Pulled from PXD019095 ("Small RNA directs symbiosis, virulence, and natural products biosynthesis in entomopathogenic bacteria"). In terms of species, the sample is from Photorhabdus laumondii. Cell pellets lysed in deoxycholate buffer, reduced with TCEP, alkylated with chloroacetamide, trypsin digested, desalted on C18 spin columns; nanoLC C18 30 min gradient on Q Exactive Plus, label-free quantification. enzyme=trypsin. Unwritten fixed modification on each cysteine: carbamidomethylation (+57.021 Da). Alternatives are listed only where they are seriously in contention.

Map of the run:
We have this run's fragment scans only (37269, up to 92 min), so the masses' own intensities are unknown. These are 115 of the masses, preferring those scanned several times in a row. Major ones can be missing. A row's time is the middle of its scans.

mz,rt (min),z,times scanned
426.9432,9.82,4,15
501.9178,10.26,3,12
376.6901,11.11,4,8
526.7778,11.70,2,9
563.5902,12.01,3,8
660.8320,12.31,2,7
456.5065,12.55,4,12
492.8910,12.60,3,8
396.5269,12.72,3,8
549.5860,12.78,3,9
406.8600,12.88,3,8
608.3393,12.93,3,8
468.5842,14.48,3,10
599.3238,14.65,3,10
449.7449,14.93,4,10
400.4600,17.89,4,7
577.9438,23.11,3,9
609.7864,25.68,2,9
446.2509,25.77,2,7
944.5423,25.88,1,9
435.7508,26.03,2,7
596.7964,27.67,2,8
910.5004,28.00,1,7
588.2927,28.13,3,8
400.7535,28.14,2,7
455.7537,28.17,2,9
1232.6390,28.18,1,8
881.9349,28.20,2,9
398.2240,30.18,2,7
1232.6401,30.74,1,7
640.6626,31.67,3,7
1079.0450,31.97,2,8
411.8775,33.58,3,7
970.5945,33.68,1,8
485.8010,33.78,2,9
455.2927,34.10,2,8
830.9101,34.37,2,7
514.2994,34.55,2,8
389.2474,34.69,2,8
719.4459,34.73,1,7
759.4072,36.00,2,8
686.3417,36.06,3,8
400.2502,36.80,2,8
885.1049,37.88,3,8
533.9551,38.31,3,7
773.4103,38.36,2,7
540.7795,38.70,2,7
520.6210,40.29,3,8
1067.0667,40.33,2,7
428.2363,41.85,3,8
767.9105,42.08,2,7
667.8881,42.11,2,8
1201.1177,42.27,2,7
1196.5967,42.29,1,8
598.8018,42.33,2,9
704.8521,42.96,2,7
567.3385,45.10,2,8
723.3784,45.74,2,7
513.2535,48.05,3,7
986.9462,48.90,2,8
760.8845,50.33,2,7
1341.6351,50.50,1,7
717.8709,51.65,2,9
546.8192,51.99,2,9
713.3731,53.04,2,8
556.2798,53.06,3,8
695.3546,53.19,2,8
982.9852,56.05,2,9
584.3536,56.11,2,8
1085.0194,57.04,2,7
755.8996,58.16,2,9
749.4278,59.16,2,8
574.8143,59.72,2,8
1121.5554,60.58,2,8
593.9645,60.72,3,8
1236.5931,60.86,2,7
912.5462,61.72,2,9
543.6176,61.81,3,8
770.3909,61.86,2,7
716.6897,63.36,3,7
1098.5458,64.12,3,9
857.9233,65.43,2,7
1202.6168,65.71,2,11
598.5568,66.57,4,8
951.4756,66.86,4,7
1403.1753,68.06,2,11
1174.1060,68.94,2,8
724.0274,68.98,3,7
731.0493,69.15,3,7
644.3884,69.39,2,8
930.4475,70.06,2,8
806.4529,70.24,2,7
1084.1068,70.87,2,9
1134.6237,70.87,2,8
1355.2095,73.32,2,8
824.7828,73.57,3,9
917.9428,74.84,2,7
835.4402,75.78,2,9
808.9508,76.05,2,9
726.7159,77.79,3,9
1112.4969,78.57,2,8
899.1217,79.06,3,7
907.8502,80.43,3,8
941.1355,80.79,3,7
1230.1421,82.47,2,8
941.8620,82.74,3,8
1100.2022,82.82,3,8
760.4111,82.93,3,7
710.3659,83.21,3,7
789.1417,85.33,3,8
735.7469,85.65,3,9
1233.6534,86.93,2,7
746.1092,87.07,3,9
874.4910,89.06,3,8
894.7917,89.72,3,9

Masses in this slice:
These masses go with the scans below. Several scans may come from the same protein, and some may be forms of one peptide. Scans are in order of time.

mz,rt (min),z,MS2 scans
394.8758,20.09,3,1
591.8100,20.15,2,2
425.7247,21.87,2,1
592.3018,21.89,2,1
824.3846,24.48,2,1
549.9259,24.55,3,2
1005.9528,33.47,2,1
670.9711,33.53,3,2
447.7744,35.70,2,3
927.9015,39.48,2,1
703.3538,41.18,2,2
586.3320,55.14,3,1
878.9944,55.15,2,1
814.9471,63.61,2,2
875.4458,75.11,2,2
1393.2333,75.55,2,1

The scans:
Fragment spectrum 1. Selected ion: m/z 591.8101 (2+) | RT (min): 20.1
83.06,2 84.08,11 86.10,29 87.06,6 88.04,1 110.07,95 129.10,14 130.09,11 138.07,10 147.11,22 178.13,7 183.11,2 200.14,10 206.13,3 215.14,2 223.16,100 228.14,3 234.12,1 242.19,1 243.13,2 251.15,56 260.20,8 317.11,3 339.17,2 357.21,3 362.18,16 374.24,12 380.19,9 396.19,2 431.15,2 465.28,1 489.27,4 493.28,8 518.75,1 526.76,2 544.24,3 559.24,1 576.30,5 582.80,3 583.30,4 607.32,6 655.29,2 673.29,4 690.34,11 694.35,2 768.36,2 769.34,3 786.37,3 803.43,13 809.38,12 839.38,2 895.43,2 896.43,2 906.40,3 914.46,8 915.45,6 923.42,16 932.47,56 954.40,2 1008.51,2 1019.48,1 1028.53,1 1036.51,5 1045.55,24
Ions assigned: 223.16 [a2]; 110.07 [immonium H]; 932.47 [y8]; 251.15 [b2]; 86.10 [immonium L/I]; 1045.55 [y9]; 147.11 [y1]; 362.18 [b3-H2O]; 923.42 [b8]; 129.10 [y1-H2O]; 803.43 [y7]; 809.38 [b7]; 374.24 [y3]; 130.09 [y1-NH3]; 690.34 [y6]; 84.08 [immonium K-NH3]; 200.14 [int(IN-CO)]; 380.19 [b3]; 493.28 [b4]; 260.20 [y2]; 914.46 [y8-H2O]; 915.45 [y8-NH3]; 87.06 [immonium N]; 607.32 [b5]; 576.30 [y5]; 1036.51 [b9]; 583.30 [precursor-NH3++]; 489.27 [y4]; 317.11 [int(NSD)]; 357.21 [y3-NH3]; 228.14 [int(IN)]; 582.80 [precursor-H2O++]; 906.40 [b8-NH3]; 694.35 [b6]; 1008.51 [a9]; 243.13 [int(IE)]; 431.15 [int(NSDN)]; 215.14 [int(IE-CO)]; 896.43 [a8 isotope]; 895.43 [a8]; 339.17 [b6-NH3++]; 396.19 [b7-H2O++]; 465.28 [a4]; 1028.53 [y9-NH3]; 242.19 [y2-H2O]; 88.04 [immonium D]; 1019.48 [b9-NH3]; 518.75 [b9++]
Proposed peptides: {"HIEINSDNLK": 0.99}

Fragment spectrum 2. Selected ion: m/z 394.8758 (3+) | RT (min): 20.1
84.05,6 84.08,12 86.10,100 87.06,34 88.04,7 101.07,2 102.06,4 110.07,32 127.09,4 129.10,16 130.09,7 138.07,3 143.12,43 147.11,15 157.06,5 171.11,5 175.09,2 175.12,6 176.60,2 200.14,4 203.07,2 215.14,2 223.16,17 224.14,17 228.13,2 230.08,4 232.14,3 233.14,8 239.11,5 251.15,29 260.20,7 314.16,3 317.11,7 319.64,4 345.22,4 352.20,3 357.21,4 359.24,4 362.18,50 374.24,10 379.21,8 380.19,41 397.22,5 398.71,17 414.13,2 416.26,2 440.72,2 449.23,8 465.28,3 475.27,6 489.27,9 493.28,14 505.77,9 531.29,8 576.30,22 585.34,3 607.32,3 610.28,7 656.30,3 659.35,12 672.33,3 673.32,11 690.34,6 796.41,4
Same neutral mass as scan 1, in a different charge state and at about the same time. The peaks in common include that scan's b4, b5, y1, y2, y3, y4, y5 and y6.
Ions assigned: 86.10 [immonium L/I]; 362.18 [b3-H2O]; 380.19 [b3]; 87.06 [immonium N]; 110.07 [immonium H]; 251.15 [b2]; 576.30 [y5]; 223.16 [a2]; 129.10 [y1-H2O]; 147.11 [y1]; 493.28 [b4]; 84.08 [immonium K-NH3]; 673.32 [y6-NH3]; 374.24 [y3]; 489.27 [y4]; 88.04 [immonium D]; 130.09 [y1-NH3]; 317.11 [int(NSD)]; 260.20 [y2]; 690.34 [y6]; 475.27 [b4-H2O]; 84.05 [immonium E-H2O]; 357.21 [y3-NH3]; 200.14 [int(IN-CO)]; 230.08 [int(DN)]; 102.06 [immonium E]; 607.32 [b5]; 672.33 [y6-H2O]; 465.28 [a4]; 352.20 [a3]; 228.13 [int(IN)]; 203.07 [int(SD)]
Proposed peptides: {"HIEINSDNLK": 0.99}

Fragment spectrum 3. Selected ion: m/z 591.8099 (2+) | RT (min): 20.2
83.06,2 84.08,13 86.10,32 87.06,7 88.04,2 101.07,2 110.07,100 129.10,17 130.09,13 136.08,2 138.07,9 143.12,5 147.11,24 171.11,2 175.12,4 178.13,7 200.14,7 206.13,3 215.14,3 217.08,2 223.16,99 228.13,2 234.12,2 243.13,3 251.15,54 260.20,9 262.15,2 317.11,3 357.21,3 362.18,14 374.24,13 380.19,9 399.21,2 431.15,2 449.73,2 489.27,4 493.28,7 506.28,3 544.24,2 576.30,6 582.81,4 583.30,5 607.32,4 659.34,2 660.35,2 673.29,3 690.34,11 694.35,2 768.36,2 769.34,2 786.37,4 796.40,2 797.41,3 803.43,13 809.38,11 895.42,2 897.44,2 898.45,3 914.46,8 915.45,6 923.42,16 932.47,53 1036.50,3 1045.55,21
Same neutral mass as scan 2, in a different charge state and at about the same time. Recurring here: scan 2's b4, b5, y1, y2, y3, y4, y5 and y6.
Ions assigned: 110.07 [immonium H]; 223.16 [a2]; 251.15 [b2]; 932.47 [y8]; 86.10 [immonium L/I]; 147.11 [y1]; 1045.55 [y9]; 129.10 [y1-H2O]; 923.42 [b8]; 362.18 [b3-H2O]; 374.24 [y3]; 84.08 [immonium K-NH3]; 130.09 [y1-NH3]; 803.43 [y7]; 809.38 [b7]; 690.34 [y6]; 380.19 [b3]; 260.20 [y2]; 914.46 [y8-H2O]; 493.28 [b4]; 87.06 [immonium N]; 200.14 [int(IN-CO)]; 576.30 [y5]; 915.45 [y8-NH3]; 583.30 [precursor-NH3++]; 607.32 [b5]; 582.81 [precursor-H2O++]; 489.27 [y4]; 1036.50 [b9]; 243.13 [int(IE)]; 357.21 [y3-NH3]; 317.11 [int(NSD)]; 215.14 [int(IE-CO)]; 228.13 [int(IN)]; 895.42 [a8]; 88.04 [immonium D]; 694.35 [b6]; 431.15 [int(NSDN)]
Proposed peptides: {"HIEINSDNLK": 0.99}

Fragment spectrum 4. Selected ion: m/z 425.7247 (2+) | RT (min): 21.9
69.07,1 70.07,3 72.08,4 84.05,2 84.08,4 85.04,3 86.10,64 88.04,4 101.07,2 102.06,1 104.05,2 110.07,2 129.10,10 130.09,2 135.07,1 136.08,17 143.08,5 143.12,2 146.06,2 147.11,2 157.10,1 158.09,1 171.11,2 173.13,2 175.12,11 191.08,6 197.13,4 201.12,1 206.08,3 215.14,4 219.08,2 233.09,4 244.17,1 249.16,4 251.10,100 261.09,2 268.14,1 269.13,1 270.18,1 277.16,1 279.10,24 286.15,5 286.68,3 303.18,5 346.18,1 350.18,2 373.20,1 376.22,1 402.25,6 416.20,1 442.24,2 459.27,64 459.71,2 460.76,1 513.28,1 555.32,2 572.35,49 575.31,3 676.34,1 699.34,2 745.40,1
Ions assigned: 251.10 [a2]; 459.27 [y4]; 86.10 [immonium L/I]; 572.35 [y5]; 279.10 [b2]; 136.08 [immonium Y]; 175.12 [y1]; 129.10 [int(GV-CO)]; 402.25 [y3]; 286.15 [y2-NH3]; 303.18 [y2]; 249.16 [int(YL-CO)]; 88.04 [a1]; 72.08 [immonium V]; 286.68 [y5++]; 442.24 [y4-NH3]; 101.07 [immonium Q]; 84.05 [immonium Q-NH3]; 171.11 [int(LG)]; 143.12 [int(LG-CO)]; 555.32 [y5-NH3]; 261.09 [b2-H2O]; 270.18 [int(LGV)]; 277.16 [int(YL)]; 158.09 [y1-NH3]; 157.10 [int(GV)]
Proposed peptides: {"DYLGVQR": 0.99}

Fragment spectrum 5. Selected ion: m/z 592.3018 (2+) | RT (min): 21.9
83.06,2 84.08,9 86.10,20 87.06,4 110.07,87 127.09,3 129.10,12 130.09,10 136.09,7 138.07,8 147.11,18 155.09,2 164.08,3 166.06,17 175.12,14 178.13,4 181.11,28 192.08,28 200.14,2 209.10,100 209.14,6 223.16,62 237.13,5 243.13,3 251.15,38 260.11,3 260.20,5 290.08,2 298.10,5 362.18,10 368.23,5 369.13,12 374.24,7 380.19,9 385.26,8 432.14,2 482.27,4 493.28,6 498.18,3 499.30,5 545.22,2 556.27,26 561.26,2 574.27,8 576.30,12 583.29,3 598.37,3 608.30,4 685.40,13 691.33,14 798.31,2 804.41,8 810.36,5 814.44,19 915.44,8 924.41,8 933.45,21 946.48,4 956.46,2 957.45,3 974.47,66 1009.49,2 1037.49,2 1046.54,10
Relative to scan 1, the neutral mass is about 0.98 Da heavier. Shared peaks include scan 1's b2, b3, b4, y1, y2, y3 and y5. Moved by the same mass: scan 1's b5 to 608.30, b7 to 810.36, b8 to 924.41, b9 to 1037.49, y6 to 691.33.
Ions assigned: 110.07 [immonium H]; 223.16 [a2]; 251.15 [b2]; 933.45 [y8]; 86.10 [immonium L/I]; 147.11 [y1]; 691.33 [y6]; 576.30 [y5]; 129.10 [y1-H2O]; 362.18 [b3-H2O]; 130.09 [y1-NH3]; 1046.54 [y9]; 84.08 [immonium K-NH3]; 380.19 [b3]; 924.41 [b8]; 804.41 [y7]; 915.44 [y8-H2O]; 374.24 [y3]; 493.28 [b4]; 810.36 [b7]; 260.20 [y2]; 87.06 [immonium N]; 608.30 [b5]; 583.29 [precursor-H2O++]; 243.13 [int(IE)]; 1037.49 [b9]; 432.14 [int(N[+0.9840]SDN)]; 1009.49 [a9]
Proposed peptides: {"HIEIN[+0.9840]SDNLK": 0.99}

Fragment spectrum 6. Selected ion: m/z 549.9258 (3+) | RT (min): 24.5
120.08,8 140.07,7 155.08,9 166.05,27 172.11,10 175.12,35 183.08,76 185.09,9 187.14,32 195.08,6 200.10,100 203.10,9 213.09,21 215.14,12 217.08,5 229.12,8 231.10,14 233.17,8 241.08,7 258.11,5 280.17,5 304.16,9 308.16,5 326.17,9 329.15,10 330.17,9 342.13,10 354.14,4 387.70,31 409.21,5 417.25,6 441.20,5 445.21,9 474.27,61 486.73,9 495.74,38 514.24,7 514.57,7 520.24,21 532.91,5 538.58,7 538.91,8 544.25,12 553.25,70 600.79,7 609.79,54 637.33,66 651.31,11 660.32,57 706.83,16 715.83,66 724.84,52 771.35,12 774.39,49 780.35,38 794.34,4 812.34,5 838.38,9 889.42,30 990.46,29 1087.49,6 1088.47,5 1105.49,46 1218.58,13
Ions assigned: 200.10 [b2]; 183.08 [b2-NH3]; 553.25 [y9++]; 637.33 [y5]; 715.83 [y12-H2O++]; 474.27 [y4]; 660.32 [y11++]; 609.79 [y10++]; 724.84 [y12++]; 774.39 [y6]; 1105.49 [y9]; 780.35 [y13-NH3++]; 495.74 [y8++]; 175.12 [y1]; 187.14 [int(TL-CO)]; 387.70 [y6++]; 889.42 [y7]; 990.46 [y8]; 213.09 [int(ET-H2O)]; 231.10 [int(ET)]; 1218.58 [y10]; 544.25 [precursor-NH3+++]; 215.14 [int(TL)]; 651.31 [y11-H2O++]; 329.15 [b3]; 172.11 [a2]; 445.21 [y7++]; 304.16 [y2]; 486.73 [y8-H2O++]; 330.17 [int(TLD)]; 203.10 [int(ET-CO)]; 229.12 [int(LD)]; 600.79 [y10-H2O++]; 1087.49 [y9-H2O]; 417.25 [y3]; 217.08 [int(DT)]; 258.11 [int(QE)]; 1088.47 [y9-NH3]; 354.14 [int(TDH)]
Proposed peptides: {"AQETLDTDHYGLER": 0.99}

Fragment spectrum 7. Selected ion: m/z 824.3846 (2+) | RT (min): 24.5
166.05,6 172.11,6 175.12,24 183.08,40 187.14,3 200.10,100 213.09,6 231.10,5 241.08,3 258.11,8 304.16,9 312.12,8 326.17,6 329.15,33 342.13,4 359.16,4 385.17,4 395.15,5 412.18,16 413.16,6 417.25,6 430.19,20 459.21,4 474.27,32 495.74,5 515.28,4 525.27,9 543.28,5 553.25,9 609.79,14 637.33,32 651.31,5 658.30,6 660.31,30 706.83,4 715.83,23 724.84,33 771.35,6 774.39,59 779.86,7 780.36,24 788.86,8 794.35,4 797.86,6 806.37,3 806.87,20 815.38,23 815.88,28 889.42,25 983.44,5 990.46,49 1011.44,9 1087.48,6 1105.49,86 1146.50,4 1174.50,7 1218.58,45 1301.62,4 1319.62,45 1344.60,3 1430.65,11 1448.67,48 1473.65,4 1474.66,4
The same neutral mass as scan 6, at another charge and at about the same time. Recurring here: that scan's y8, y8++, y9, y9++, y10, y10++, y11++ and y12++.
Ions assigned: 200.10 [b2]; 1105.49 [y9]; 774.39 [y6]; 990.46 [y8]; 1448.67 [y12]; 1319.62 [y11]; 1218.58 [y10]; 183.08 [b2-NH3]; 724.84 [y12++]; 329.15 [b3]; 474.27 [y4]; 637.33 [y5]; 660.31 [y11++]; 815.88 [precursor-H2O++ isotope]; 889.42 [y7]; 780.36 [y13-NH3++]; 175.12 [y1]; 815.38 [precursor-H2O++]; 715.83 [y12-H2O++]; 430.19 [b4]; 412.18 [b4-H2O]; 609.79 [y10++]; 1430.65 [y12-H2O]; 1011.44 [b9]; 304.16 [y2]; 553.25 [y9++]; 525.27 [b5-H2O]; 258.11 [int(QE)]; 788.86 [y13++]; 312.12 [b3-NH3]; 779.86 [y13-H2O++]; 1174.50 [b10]; 413.16 [b4-NH3]; 172.11 [a2]; 213.09 [int(ET-H2O)]; 1087.48 [y9-H2O]; 658.30 [b6]; 417.25 [y3]; 495.74 [y8++]; 651.31 [y11-H2O++]; 983.44 [a9]; 543.28 [b5]; 231.10 [int(ET)]; 515.28 [a5]; 359.16 [int(QET)]; 1474.66 [b13 isotope]; 1473.65 [b13]; 1146.50 [a10]; 459.21 [int(ETLD)]; 1301.62 [y11-H2O]; 1344.60 [b12]
Proposed peptides: {"AQETLDTDHYGLER": 0.99}

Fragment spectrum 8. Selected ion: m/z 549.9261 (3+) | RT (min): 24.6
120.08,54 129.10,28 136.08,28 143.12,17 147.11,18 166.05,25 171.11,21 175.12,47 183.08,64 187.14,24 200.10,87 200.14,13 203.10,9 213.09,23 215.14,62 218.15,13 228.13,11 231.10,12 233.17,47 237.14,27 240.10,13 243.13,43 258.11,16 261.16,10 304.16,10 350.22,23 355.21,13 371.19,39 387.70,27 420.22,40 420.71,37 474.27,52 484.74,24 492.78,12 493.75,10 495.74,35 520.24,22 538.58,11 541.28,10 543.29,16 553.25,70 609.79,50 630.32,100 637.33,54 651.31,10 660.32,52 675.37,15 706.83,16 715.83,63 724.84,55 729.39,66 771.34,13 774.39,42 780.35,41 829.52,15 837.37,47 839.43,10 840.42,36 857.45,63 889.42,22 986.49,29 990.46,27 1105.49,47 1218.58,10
The same precursor as scan 6 and at about the same time. Recurring here: scan 6's y8, y8++, y9, y9++, y10, y10++, y11++ and y12++.
Ions assigned: 200.10 [b2]; 553.25 [y9++]; 183.08 [b2-NH3]; 715.83 [y12-H2O++]; 215.14 [int(TL)]; 724.84 [y12++]; 637.33 [y5]; 660.32 [y11++]; 474.27 [y4]; 609.79 [y10++]; 1105.49 [y9]; 175.12 [y1]; 243.13 [int(LE)]; 774.39 [y6]; 780.35 [y13-NH3++]; 495.74 [y8++]; 136.08 [immonium Y]; 990.46 [y8]; 387.70 [y6++]; 187.14 [int(TL-CO)]; 213.09 [int(ET-H2O)]; 889.42 [y7]; 171.11 [int(GL)]; 143.12 [int(GL-CO)]; 258.11 [int(QE)]; 240.10 [int(QE-H2O)]; 231.10 [int(ET)]; 651.31 [y11-H2O++]; 304.16 [y2]; 1218.58 [y10]; 203.10 [int(ET-CO)]
Proposed peptides: {"AQETLDTDHYGLER": 0.99}

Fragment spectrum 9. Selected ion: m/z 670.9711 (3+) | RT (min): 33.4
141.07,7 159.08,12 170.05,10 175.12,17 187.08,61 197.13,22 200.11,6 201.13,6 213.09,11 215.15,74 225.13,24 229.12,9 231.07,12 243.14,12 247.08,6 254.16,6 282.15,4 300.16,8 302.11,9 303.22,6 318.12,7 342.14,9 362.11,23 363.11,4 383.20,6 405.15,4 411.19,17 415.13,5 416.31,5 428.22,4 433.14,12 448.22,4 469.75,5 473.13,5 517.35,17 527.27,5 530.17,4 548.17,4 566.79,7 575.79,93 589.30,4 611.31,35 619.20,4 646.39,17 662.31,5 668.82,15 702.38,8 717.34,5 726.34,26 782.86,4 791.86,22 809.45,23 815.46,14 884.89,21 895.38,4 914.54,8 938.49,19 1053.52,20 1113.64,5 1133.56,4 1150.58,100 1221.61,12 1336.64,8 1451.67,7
Ions assigned: 1150.58 [y9]; 575.79 [y9++]; 611.31 [y10++]; 726.34 [y12++]; 809.45 [y6]; 791.86 [y13++]; 884.89 [y15++]; 1053.52 [y8]; 938.49 [y7]; 517.35 [y4]; 646.39 [y5]; 411.19 [b4-H2O]; 668.82 [y11++]; 433.14 [int(GEMD)]; 1221.61 [y10]; 1336.64 [y11]; 1451.67 [y12]; 566.79 [y9-H2O++]; 717.34 [y12-H2O++]; 469.75 [y7++]; 1133.56 [y9-NH3]; 782.86 [y13-H2O++]
Proposed peptides: {"ELGEMDDAPDEYETLKR": 0.99}

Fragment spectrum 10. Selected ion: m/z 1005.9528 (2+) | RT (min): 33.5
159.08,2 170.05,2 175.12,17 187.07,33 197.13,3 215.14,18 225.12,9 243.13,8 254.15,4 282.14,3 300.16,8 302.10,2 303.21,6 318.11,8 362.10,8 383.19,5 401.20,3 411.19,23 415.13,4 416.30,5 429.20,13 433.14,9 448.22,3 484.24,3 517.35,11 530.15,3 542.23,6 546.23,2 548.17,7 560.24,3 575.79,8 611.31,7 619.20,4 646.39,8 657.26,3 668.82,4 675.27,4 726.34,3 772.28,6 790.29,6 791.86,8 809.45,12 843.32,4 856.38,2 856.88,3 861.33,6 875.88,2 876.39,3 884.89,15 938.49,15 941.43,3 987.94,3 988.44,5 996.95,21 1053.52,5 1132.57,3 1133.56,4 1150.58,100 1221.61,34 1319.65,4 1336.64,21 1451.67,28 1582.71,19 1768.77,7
Same neutral mass as scan 9, in a different charge state and at about the same time. Recurring here: scan 9's y10, y10++, y11, y11++, y12, y12++, y13++ and y15++.
Ions assigned: 1150.58 [y9]; 1221.61 [y10]; 187.07 [int(GE)]; 1451.67 [y12]; 411.19 [b4-H2O]; 1336.64 [y11]; 996.95 [precursor-H2O++]; 1582.71 [y13]; 215.14 [a2]; 175.12 [y1]; 938.49 [y7]; 884.89 [y15++]; 429.20 [b4]; 809.45 [y6]; 517.35 [y4]; 433.14 [int(GEMD)]; 225.12 [b2-H2O]; 646.39 [y5]; 575.79 [y9++]; 791.86 [y13++]; 318.11 [int(GEM)]; 243.13 [b2]; 362.10 [int(MDD)]; 300.16 [b3]; 611.31 [y10++]; 1768.77 [y15]; 772.28 [b7-H2O]; 861.33 [b8]; 303.21 [y2]; 790.29 [b7]; 542.23 [b5-H2O]; 1053.52 [y8]; 416.30 [y3]; 843.32 [b8-H2O]; 668.82 [y11++]; 675.27 [b6]; 1133.56 [y9-NH3]; 941.43 [y16++]; 1132.57 [y9-H2O]; 282.14 [b3-H2O]; 657.26 [b6-H2O]; 401.20 [a4]; 560.24 [b5]; 856.88 [y14++ isotope]; 726.34 [y12++]; 876.39 [y15-H2O++ isotope]; 856.38 [y14++]; 159.08 [int(GE-CO)]; 875.88 [y15-H2O++]; 302.10 [int(DDA)]
Proposed peptides: {"ELGEMDDAPDEYETLKR": 0.99}

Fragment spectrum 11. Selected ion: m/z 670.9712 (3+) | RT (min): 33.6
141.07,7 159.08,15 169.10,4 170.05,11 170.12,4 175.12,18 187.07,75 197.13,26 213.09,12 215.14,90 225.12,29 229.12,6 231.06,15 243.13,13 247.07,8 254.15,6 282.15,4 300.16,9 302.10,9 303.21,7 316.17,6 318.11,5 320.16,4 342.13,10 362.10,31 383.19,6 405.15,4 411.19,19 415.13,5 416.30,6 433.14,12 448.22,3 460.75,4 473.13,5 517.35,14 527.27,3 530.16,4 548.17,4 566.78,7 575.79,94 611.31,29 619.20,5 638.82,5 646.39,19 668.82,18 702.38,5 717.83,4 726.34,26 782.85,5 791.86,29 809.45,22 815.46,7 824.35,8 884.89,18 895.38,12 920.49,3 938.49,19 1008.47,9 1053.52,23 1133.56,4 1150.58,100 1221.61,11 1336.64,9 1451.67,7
The same precursor as scan 9 and at about the same time. Shared peaks include scan 9's y10, y10++, y11, y11++, y12, y12++, y13++ and y15++.
Ions assigned: 1150.58 [y9]; 575.79 [y9++]; 215.14 [a2]; 187.07 [int(GE)]; 362.10 [int(MDD)]; 225.12 [b2-H2O]; 611.31 [y10++]; 791.86 [y13++]; 726.34 [y12++]; 1053.52 [y8]; 809.45 [y6]; 646.39 [y5]; 411.19 [b4-H2O]; 938.49 [y7]; 175.12 [y1]; 668.82 [y11++]; 884.89 [y15++]; 159.08 [int(GE-CO)]; 231.06 [int(DD)]; 517.35 [y4]; 243.13 [b2]; 433.14 [int(GEMD)]; 213.09 [int(PD)]; 1221.61 [y10]; 342.13 [int(PDE)]; 1336.64 [y11]; 302.10 [int(DDA)]; 300.16 [b3]; 247.07 [int(MD)]; 1451.67 [y12]; 303.21 [y2]; 566.78 [y9-H2O++]; 416.30 [y3]; 782.85 [y13-H2O++]; 318.11 [int(GEM)]; 1133.56 [y9-NH3]; 717.83 [y12-NH3++]; 460.75 [y7-H2O++]; 282.15 [b3-H2O]; 169.10 [int(AP)]; 527.27 [y8++]; 920.49 [y7-H2O]
Proposed peptides: {"ELGEMDDAPDEYETLKR": 0.99}

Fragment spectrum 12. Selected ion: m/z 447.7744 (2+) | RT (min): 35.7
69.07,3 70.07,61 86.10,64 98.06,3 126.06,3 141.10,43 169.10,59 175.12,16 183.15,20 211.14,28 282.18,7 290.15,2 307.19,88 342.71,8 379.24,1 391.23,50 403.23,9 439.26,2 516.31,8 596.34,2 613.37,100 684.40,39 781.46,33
Ions assigned: 613.37 [y5]; 307.19 [y5++]; 86.10 [immonium L/I]; 70.07 [immonium P]; 169.10 [int(PA)]; 391.23 [y7++]; 141.10 [int(PA-CO)]; 684.40 [y6]; 781.46 [y7]; 211.14 [b2]; 183.15 [a2]; 175.12 [y1]; 403.23 [y3]; 516.31 [y4]; 342.71 [y6++]; 282.18 [b3]; 290.15 [y2]; 439.26 [precursor-NH3++]; 596.34 [y5-NH3]; 379.24 [b4]
Proposed peptides: {"IPAPLLDR": 0.99}

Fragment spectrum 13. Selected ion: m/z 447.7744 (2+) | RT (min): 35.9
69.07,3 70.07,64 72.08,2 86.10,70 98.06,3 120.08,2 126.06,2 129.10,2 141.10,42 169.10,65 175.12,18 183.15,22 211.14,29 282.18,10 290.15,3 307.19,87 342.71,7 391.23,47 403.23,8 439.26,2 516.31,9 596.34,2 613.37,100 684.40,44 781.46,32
The same precursor as scan 12 and at about the same time. Recurring here: scan 12's y3, y4, y5, y5++, y6, y6++, y7 and y7++.
Ions assigned: 613.37 [y5]; 307.19 [y5++]; 86.10 [immonium L/I]; 169.10 [int(PA)]; 70.07 [immonium P]; 391.23 [y7++]; 684.40 [y6]; 141.10 [int(PA-CO)]; 781.46 [y7]; 211.14 [b2]; 183.15 [a2]; 175.12 [y1]; 282.18 [b3]; 516.31 [y4]; 403.23 [y3]; 342.71 [y6++]; 290.15 [y2]; 596.34 [y5-NH3]; 439.26 [precursor-NH3++]
Proposed peptides: {"IPAPLLDR": 0.99}

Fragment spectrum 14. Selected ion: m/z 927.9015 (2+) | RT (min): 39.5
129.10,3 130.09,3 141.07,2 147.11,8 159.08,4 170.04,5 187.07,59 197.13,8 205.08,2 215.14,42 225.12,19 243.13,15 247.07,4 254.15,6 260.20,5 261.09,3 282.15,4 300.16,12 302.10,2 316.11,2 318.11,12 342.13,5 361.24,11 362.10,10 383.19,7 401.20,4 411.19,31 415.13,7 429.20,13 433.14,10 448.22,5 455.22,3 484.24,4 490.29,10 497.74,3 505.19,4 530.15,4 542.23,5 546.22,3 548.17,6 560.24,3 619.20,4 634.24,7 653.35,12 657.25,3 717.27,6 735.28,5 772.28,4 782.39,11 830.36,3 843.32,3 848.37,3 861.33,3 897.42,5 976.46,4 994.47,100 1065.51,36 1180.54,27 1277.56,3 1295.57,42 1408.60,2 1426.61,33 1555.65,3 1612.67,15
Against scan 10, this peptide measures about 156.10 Da lighter. Recurring here: that scan's b2, b3, b4, b5 and b8. Moved by the same mass: scan 10's y2 to 147.11 (y1 here), y3 to 260.20 (y2 here), y4 to 361.24 (y3 here), y5 to 490.29 (y4 here), y6 to 653.35 (y5 here).
Ions assigned: 994.47 [y8]; 187.07 [int(GE)]; 1295.57 [y11]; 215.14 [a2]; 1065.51 [y9]; 1426.61 [y12]; 411.19 [b4-H2O]; 1180.54 [y10]; 225.12 [b2-H2O]; 1612.67 [y14]; 243.13 [b2]; 429.20 [b4]; 653.35 [y5]; 318.11 [int(GEM)]; 300.16 [b3]; 361.24 [y3]; 782.39 [y6]; 433.14 [int(GEMD)]; 362.10 [int(MDD)]; 490.29 [y4]; 147.11 [y1]; 634.24 [int(PDEYE)]; 542.23 [b5-H2O]; 897.42 [y7]; 342.13 [int(PDE)]; 260.20 [y2]; 735.28 [int(PDEYET)]; 282.15 [b3-H2O]; 976.46 [y8-H2O]; 772.28 [b7-H2O]; 159.08 [int(GE-CO)]; 247.07 [int(MD)]; 505.19 [int(PDEY)]; 401.20 [a4]; 1555.65 [y13]; 261.09 [int(EM)]; 497.74 [y8++]; 861.33 [b8]; 1277.56 [y11-H2O]; 130.09 [y1-NH3]; 657.25 [b6-H2O]; 843.32 [b8-H2O]; 129.10 [y1-H2O]; 560.24 [b5]; 302.10 [int(DDA)]; 1408.60 [y12-H2O]
Proposed peptides: {"ELGEMDDAPDEYETLK": 0.99}

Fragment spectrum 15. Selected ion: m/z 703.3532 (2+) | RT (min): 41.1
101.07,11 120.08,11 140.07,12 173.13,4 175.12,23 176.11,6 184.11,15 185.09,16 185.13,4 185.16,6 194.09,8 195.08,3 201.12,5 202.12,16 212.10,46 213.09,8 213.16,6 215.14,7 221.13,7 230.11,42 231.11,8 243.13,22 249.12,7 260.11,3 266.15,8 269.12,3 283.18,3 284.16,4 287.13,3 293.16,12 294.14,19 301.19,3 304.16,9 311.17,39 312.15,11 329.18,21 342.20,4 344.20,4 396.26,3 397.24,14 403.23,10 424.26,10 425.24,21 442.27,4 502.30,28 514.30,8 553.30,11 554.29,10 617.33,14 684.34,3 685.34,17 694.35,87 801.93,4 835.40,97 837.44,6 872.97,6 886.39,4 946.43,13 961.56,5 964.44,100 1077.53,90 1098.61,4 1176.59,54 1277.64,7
Ions assigned: 964.44 [y8]; 835.40 [y7]; 1077.53 [y9]; 694.35 [precursor-H2O++]; 1176.59 [y10]; 212.10 [b2-H2O]; 230.11 [b2]; 311.17 [b3-H2O]; 502.30 [y4]; 175.12 [y1]; 243.13 [int(LE)]; 329.18 [b3]; 425.24 [b4-NH3]; 202.12 [a2]; 617.33 [y5]; 946.43 [y8-H2O]; 312.15 [b3-NH3]; 553.30 [b5-H2O]; 101.07 [a1]; 554.29 [b5-NH3]; 403.23 [y3]; 424.26 [b4-H2O]; 304.16 [y2]; 213.09 [b2-NH3]; 231.11 [b2 isotope]; 1277.64 [y11]; 215.14 [int(LE-CO)]; 185.16 [int(VL-CO)]; 213.16 [int(VL)]; 201.12 [int(TV)]; 442.27 [b4]; 342.20 [int(VLE)]; 173.13 [int(TV-CO)]; 886.39 [b8-H2O]; 287.13 [y2-NH3]; 684.34 [b6-H2O]; 301.19 [a3]
Proposed peptides: {"QTVLEMSDVVER": 0.99}

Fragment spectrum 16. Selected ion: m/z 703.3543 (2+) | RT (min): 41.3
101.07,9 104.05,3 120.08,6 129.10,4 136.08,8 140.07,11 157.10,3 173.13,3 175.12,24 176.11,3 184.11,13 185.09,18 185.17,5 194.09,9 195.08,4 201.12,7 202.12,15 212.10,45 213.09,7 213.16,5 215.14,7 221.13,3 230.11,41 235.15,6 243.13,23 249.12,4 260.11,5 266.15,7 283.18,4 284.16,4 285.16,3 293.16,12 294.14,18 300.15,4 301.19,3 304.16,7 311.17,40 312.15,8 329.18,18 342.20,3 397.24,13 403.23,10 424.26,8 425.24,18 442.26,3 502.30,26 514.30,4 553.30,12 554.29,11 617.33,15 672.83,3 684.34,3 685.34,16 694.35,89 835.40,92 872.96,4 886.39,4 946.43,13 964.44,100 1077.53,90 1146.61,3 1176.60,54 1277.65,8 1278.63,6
The same precursor as scan 15 and at about the same time. The peaks in common include that scan's y3, y4, y5, y7, y8, y9, y10 and y11.
Ions assigned: 964.44 [y8]; 835.40 [y7]; 1077.53 [y9]; 694.35 [precursor-H2O++]; 1176.60 [y10]; 212.10 [b2-H2O]; 230.11 [b2]; 311.17 [b3-H2O]; 502.30 [y4]; 175.12 [y1]; 243.13 [int(LE)]; 425.24 [b4-NH3]; 329.18 [b3]; 617.33 [y5]; 202.12 [a2]; 946.43 [y8-H2O]; 553.30 [b5-H2O]; 554.29 [b5-NH3]; 403.23 [y3]; 101.07 [a1]; 424.26 [b4-H2O]; 1277.65 [y11]; 213.09 [b2-NH3]; 215.14 [int(LE-CO)]; 304.16 [y2]; 201.12 [int(TV)]; 1278.63 [y11 isotope]; 185.17 [int(VL-CO)]; 213.16 [int(VL)]; 886.39 [b8-H2O]; 301.19 [a3]; 442.26 [b4]; 684.34 [b6-H2O]; 173.13 [int(TV-CO)]; 342.20 [int(VLE)]; 104.05 [immonium M]
Proposed peptides: {"QTVLEMSDVVER": 0.99}

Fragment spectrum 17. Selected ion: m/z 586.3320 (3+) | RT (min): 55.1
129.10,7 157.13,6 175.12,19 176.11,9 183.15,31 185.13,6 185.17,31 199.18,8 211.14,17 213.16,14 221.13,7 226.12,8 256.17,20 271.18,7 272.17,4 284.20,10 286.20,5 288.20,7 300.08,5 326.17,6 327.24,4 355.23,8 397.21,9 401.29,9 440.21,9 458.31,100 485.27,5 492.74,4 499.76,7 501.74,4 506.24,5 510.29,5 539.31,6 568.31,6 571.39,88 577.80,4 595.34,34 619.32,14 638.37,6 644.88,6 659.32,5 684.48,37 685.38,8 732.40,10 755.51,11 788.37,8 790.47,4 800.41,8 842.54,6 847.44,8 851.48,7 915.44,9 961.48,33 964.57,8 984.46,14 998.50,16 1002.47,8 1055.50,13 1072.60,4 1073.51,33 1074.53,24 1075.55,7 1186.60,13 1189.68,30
Ions assigned: 458.31 [y4]; 571.39 [y5]; 684.48 [y6]; 1073.51 [b10]; 175.12 [y1]; 984.46 [b9-H2O]; 1186.60 [b11]; 1055.50 [b10-H2O]; 755.51 [y7]; 915.44 [b8]; 401.29 [y3]; 685.38 [b6]; 226.12 [b2-NH3]; 1002.47 [b9]; 800.41 [b7]; 271.18 [y2-NH3]; 288.20 [y2]; 842.54 [y8]; 185.13 [int(AI)]; 568.31 [b5-H2O]; 157.13 [int(AI-CO)]; 286.20 [y5++]; 485.27 [b4]; 501.74 [b9++]; 1072.60 [y10]; 492.74 [b9-H2O++]
Proposed peptides: {"KNELTVDDSAIIGIIR": 0.99}
Further peaks fit a co-eluting peptide: VIAALVPQLNVVHNIR (3+), giving 213.16 [b2]; 284.20 [b3]; 355.23 [b4]; 539.31 [y4]; 638.37 [y5]; 851.48 [y7]; 964.57 [y8]; 1189.68 [y10]

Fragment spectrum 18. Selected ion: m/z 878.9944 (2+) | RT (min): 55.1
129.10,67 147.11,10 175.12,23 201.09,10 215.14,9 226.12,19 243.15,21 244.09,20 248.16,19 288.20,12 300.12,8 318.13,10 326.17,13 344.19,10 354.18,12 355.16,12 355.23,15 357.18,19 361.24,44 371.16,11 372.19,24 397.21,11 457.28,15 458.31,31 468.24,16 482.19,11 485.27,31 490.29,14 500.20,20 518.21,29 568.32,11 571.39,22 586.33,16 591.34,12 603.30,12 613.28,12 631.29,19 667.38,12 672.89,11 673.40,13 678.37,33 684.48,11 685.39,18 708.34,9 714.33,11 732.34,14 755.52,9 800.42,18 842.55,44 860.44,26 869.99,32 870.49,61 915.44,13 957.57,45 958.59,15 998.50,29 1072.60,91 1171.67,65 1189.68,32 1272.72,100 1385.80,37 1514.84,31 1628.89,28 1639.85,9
Same neutral mass as scan 17, in a different charge state and at about the same time. Recurring here: scan 17's y1, y2, y4, y5, y6, y7, y8 and y10.
Ions assigned: 1272.72 [y12]; 1072.60 [y10]; 1171.67 [y11]; 870.49 [precursor-NH3++]; 957.57 [y9]; 842.55 [y8]; 1385.80 [y13]; 869.99 [precursor-H2O++]; 485.27 [b4]; 1514.84 [y14]; 458.31 [y4]; 1628.89 [y15]; 372.19 [b3]; 175.12 [y1]; 571.39 [y5]; 243.15 [b2]; 244.09 [int(NE)]; 357.18 [int(NEL)]; 226.12 [b2-NH3]; 685.39 [b6]; 800.42 [b7]; 468.24 [b4-NH3]; 355.23 [int(AIIG)]; 457.28 [a4]; 958.59 [y9 isotope]; 915.44 [b8]; 326.17 [int(ELT-H2O)]; 667.38 [b6-H2O]; 355.16 [b3-NH3]; 354.18 [b3-H2O]; 288.20 [y2]; 684.48 [y6]; 344.19 [int(ELT)]; 755.52 [y7]; 215.14 [int(LT)]
Proposed peptides: {"KNELTVDDSAIIGIIR": 0.99}

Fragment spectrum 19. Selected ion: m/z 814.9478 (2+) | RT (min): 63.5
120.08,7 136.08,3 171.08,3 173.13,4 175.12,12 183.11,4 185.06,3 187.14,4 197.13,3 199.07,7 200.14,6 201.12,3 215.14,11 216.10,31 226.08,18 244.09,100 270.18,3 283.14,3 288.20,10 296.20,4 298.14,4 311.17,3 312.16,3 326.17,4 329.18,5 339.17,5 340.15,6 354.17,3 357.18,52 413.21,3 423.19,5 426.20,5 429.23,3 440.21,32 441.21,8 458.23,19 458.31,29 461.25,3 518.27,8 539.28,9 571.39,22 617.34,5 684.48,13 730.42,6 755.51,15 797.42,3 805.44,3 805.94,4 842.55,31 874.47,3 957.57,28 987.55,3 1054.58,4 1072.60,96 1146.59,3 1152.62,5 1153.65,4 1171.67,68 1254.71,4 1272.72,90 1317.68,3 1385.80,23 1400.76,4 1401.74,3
Against scan 17, this peptide measures about 128.09 Da lighter. The peaks in common include that scan's y1, y2, y4, y5, y6, y7, y8 and y10. Shifted by that mass: that scan's b4 to 357.18 (b3 here).
Ions assigned: 244.09 [b2]; 1072.60 [y10]; 1272.72 [y12]; 1171.67 [y11]; 357.18 [b3]; 440.21 [b4-H2O]; 842.55 [y8]; 216.10 [a2]; 458.31 [y4]; 957.57 [y9]; 1385.80 [y13]; 571.39 [y5]; 458.23 [b4]; 226.08 [b2-H2O]; 755.51 [y7]; 684.48 [y6]; 175.12 [y1]; 215.14 [int(LT)]; 288.20 [y2]; 539.28 [b5-H2O]; 340.15 [b3-NH3]; 339.17 [b3-H2O]; 329.18 [a3]; 1153.65 [y11-H2O]; 805.94 [precursor-H2O++]; 173.13 [int(TV-CO)]; 183.11 [int(TV-H2O)]; 1254.71 [y12-H2O]; 1054.58 [y10-H2O]; 187.14 [int(LT-CO)]; 201.12 [int(TV)]; 197.13 [int(LT-H2O)]; 429.23 [int(LTVD)]
Proposed peptides: {"NELTVDDSAIIGIIR": 0.99}

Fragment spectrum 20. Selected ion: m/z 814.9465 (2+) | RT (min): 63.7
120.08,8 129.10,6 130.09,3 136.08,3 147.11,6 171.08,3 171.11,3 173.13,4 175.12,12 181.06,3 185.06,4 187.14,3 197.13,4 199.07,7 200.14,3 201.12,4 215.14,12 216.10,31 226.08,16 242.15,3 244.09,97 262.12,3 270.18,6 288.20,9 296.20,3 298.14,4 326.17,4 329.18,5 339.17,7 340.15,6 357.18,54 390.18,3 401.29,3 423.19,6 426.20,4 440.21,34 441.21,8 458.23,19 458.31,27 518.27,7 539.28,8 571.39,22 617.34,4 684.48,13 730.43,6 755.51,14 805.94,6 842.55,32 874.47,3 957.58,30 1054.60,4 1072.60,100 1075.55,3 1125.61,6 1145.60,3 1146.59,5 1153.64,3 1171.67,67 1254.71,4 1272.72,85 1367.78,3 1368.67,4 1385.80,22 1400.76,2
Same precursor as scan 19 and at about the same time. Shared peaks include scan 19's y6, y7, y8, y9, y10, y11, y12 and y13.
Ions assigned: 1072.60 [y10]; 244.09 [b2]; 1272.72 [y12]; 1171.67 [y11]; 357.18 [b3]; 440.21 [b4-H2O]; 842.55 [y8]; 216.10 [a2]; 957.58 [y9]; 458.31 [y4]; 1385.80 [y13]; 571.39 [y5]; 458.23 [b4]; 226.08 [b2-H2O]; 755.51 [y7]; 684.48 [y6]; 175.12 [y1]; 215.14 [int(LT)]; 288.20 [y2]; 539.28 [b5-H2O]; 339.17 [b3-H2O]; 340.15 [b3-NH3]; 805.94 [precursor-H2O++]; 329.18 [a3]; 173.13 [int(TV-CO)]; 201.12 [int(TV)]; 1254.71 [y12-H2O]; 1054.60 [y10-H2O]; 197.13 [int(LT-H2O)]; 187.14 [int(LT-CO)]; 1367.78 [y13-H2O]; 401.29 [y3]; 171.11 [int(IG)]
Proposed peptides: {"NELTVDDSAIIGIIR": 0.99}

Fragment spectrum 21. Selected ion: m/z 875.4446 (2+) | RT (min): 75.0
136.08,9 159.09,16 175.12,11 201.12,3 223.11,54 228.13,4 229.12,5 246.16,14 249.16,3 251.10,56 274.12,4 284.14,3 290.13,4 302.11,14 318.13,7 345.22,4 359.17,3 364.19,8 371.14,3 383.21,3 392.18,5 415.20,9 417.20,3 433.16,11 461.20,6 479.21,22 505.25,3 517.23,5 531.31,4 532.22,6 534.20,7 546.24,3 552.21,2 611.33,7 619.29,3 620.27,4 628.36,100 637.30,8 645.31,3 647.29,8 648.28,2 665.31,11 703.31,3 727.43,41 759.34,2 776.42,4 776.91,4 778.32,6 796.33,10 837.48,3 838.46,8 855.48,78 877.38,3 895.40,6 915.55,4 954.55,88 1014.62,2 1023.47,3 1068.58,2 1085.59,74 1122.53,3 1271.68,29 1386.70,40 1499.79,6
Ions assigned: 628.36 [y5]; 954.55 [y8]; 855.48 [y7]; 1085.59 [y9]; 251.10 [b2]; 223.11 [a2]; 727.43 [y6]; 1386.70 [y11]; 1271.68 [y10]; 479.21 [b4]; 159.09 [immonium W]; 246.16 [y2]; 302.11 [int(DW)]; 175.12 [y1]; 433.16 [int(DWM)]; 796.33 [b6]; 136.08 [immonium Y]; 415.20 [int(IDW)]; 838.46 [y7-NH3]; 364.19 [b3]; 647.29 [b5-H2O]; 611.33 [y5-NH3]; 318.13 [int(WM)]; 1499.79 [y12]; 895.40 [b7]; 461.20 [b4-H2O]; 778.32 [b6-H2O]; 532.22 [int(DWMV)]; 392.18 [int(YID)]; 229.12 [int(ID)]; 531.31 [y4]; 274.12 [int(DW-CO)]; 345.22 [y3]; 228.13 [int(VQ)]; 290.13 [int(WM-CO)]; 383.21 [int(VPW)]; 284.14 [int(PW)]; 359.17 [int(MVQ)]; 546.24 [int(IDWM)]; 1023.47 [b8]; 417.20 [int(WMV)]; 1122.53 [b9]; 201.12 [int(ID-CO)]; 648.28 [b5-H2O isotope]
Proposed peptides: {"SYIDWMVQVPWVAR": 0.99}

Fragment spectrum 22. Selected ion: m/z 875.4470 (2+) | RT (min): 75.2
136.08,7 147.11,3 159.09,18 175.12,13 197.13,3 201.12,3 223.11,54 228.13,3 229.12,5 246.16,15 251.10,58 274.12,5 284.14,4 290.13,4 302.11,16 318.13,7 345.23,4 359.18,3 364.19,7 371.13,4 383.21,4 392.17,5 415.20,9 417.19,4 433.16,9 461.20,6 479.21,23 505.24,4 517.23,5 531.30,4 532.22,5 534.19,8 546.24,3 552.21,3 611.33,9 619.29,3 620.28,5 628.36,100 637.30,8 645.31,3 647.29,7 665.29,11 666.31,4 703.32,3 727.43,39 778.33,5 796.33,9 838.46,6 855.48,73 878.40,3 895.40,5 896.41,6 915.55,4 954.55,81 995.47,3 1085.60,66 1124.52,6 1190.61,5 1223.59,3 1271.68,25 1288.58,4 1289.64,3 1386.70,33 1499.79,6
The same precursor as scan 21 and at about the same time. The peaks in common include scan 21's y5, y6, y7, y8, y9, y10, y11 and y12.
Ions assigned: 628.36 [y5]; 954.55 [y8]; 855.48 [y7]; 1085.60 [y9]; 251.10 [b2]; 223.11 [a2]; 727.43 [y6]; 1386.70 [y11]; 1271.68 [y10]; 479.21 [b4]; 159.09 [immonium W]; 302.11 [int(DW)]; 246.16 [y2]; 175.12 [y1]; 665.29 [b5]; 433.16 [int(DWM)]; 796.33 [b6]; 415.20 [int(IDW)]; 611.33 [y5-NH3]; 637.30 [a5]; 364.19 [b3]; 136.08 [immonium Y]; 647.29 [b5-H2O]; 318.13 [int(WM)]; 461.20 [b4-H2O]; 838.46 [y7-NH3]; 1499.79 [y12]; 895.40 [b7]; 229.12 [int(ID)]; 532.22 [int(DWMV)]; 778.33 [b6-H2O]; 274.12 [int(DW-CO)]; 345.23 [y3]; 531.30 [y4]; 290.13 [int(WM-CO)]; 383.21 [int(VPW)]; 284.14 [int(PW)]; 417.19 [int(WMV)]; 201.12 [int(ID-CO)]; 546.24 [int(IDWM)]; 197.13 [int(VP)]; 228.13 [int(VQ)]; 359.18 [int(MVQ)]
Proposed peptides: {"SYIDWMVQVPWVAR": 0.99}

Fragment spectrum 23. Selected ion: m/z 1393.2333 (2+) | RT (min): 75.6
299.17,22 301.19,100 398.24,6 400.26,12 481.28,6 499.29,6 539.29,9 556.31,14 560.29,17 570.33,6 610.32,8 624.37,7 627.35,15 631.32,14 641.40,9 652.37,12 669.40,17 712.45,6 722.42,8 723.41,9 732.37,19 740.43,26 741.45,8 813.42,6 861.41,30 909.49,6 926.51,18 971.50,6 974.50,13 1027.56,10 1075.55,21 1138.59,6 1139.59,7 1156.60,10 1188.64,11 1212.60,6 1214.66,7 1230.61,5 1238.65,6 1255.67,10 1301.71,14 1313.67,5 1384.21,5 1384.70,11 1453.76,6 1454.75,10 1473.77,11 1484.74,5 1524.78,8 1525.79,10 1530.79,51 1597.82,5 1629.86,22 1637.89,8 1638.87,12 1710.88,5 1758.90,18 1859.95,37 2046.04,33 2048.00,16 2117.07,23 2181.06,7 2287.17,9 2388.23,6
Ions assigned: 301.19 [y3]; 1530.79 [y15]; 1859.95 [y18]; 2046.04 [y19]; 861.41 [y8]; 740.43 [b8]; 2117.07 [y20]; 299.17 [b3]; 1629.86 [y16]; 1075.55 [y10]; 732.37 [y7]; 1758.90 [y17]; 926.51 [b9]; 560.29 [y5]; 669.40 [b7]; 1301.71 [y12]; 556.31 [b6]; 631.32 [y6]; 974.50 [y9]; 652.37 [b7-NH3]; 400.26 [y4]; 1188.64 [y11]; 1384.70 [precursor-H2O++ isotope]; 1473.77 [y14]; 1027.56 [b10]; 1255.67 [b12]; 1156.60 [b11]; 539.29 [b6-NH3]; 723.41 [b8-NH3]; 641.40 [a7]; 2287.17 [y22]; 741.45 [b8 isotope]; 722.42 [b8-H2O]; 1139.59 [b11-H2O isotope]; 1138.59 [b11-H2O]; 398.24 [b4]; 481.28 [b5-H2O]; 909.49 [b9-NH3]; 499.29 [b5]; 2388.23 [y23]; 1238.65 [b12-NH3]; 1384.21 [precursor-H2O++]; 1484.74 [b15]; 1597.82 [b16]
Proposed peptides: {"IGQVTGLAWTEVGGDLLTIETACVPGK": 0.99}

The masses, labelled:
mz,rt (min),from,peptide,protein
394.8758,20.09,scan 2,HIEINSDNLK,lon
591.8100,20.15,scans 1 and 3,HIEINSDNLK,lon
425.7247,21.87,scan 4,DYLGVQR,lon
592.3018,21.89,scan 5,HIEIN[+0.9840]SDNLK,lon
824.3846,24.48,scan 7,AQETLDTDHYGLER,lon
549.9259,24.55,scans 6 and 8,AQETLDTDHYGLER,lon
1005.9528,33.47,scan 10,ELGEMDDAPDEYETLKR,lon
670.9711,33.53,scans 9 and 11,ELGEMDDAPDEYETLKR,lon
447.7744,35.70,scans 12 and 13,IPAPLLDR,lon
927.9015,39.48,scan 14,ELGEMDDAPDEYETLK,lon
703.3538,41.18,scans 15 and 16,QTVLEMSDVVER,lon
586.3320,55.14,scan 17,KNELTVDDSAIIGIIR,lon
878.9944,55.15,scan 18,KNELTVDDSAIIGIIR,lon
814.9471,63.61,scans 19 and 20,NELTVDDSAIIGIIR,lon
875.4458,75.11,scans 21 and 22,SYIDWMVQVPWVAR,lon
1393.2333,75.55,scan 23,IGQVTGLAWTEVGGDLLTIETACVPGK,lon

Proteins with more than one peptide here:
- Scans 1, 2, 3, 4, 5, 6, 7, 8, 9, 10, 11, 12, 13, 14, 15, 16, 17, 18, 19, 20, 21, 22 and 23: 11 peptides of Lon protease (lon, A0A6L9JIZ3). These scans cover residues 181-192, 240-256, 293-306, 316-329, 477-484, 518-533, 567-583 and 595-621 of its 784 residues.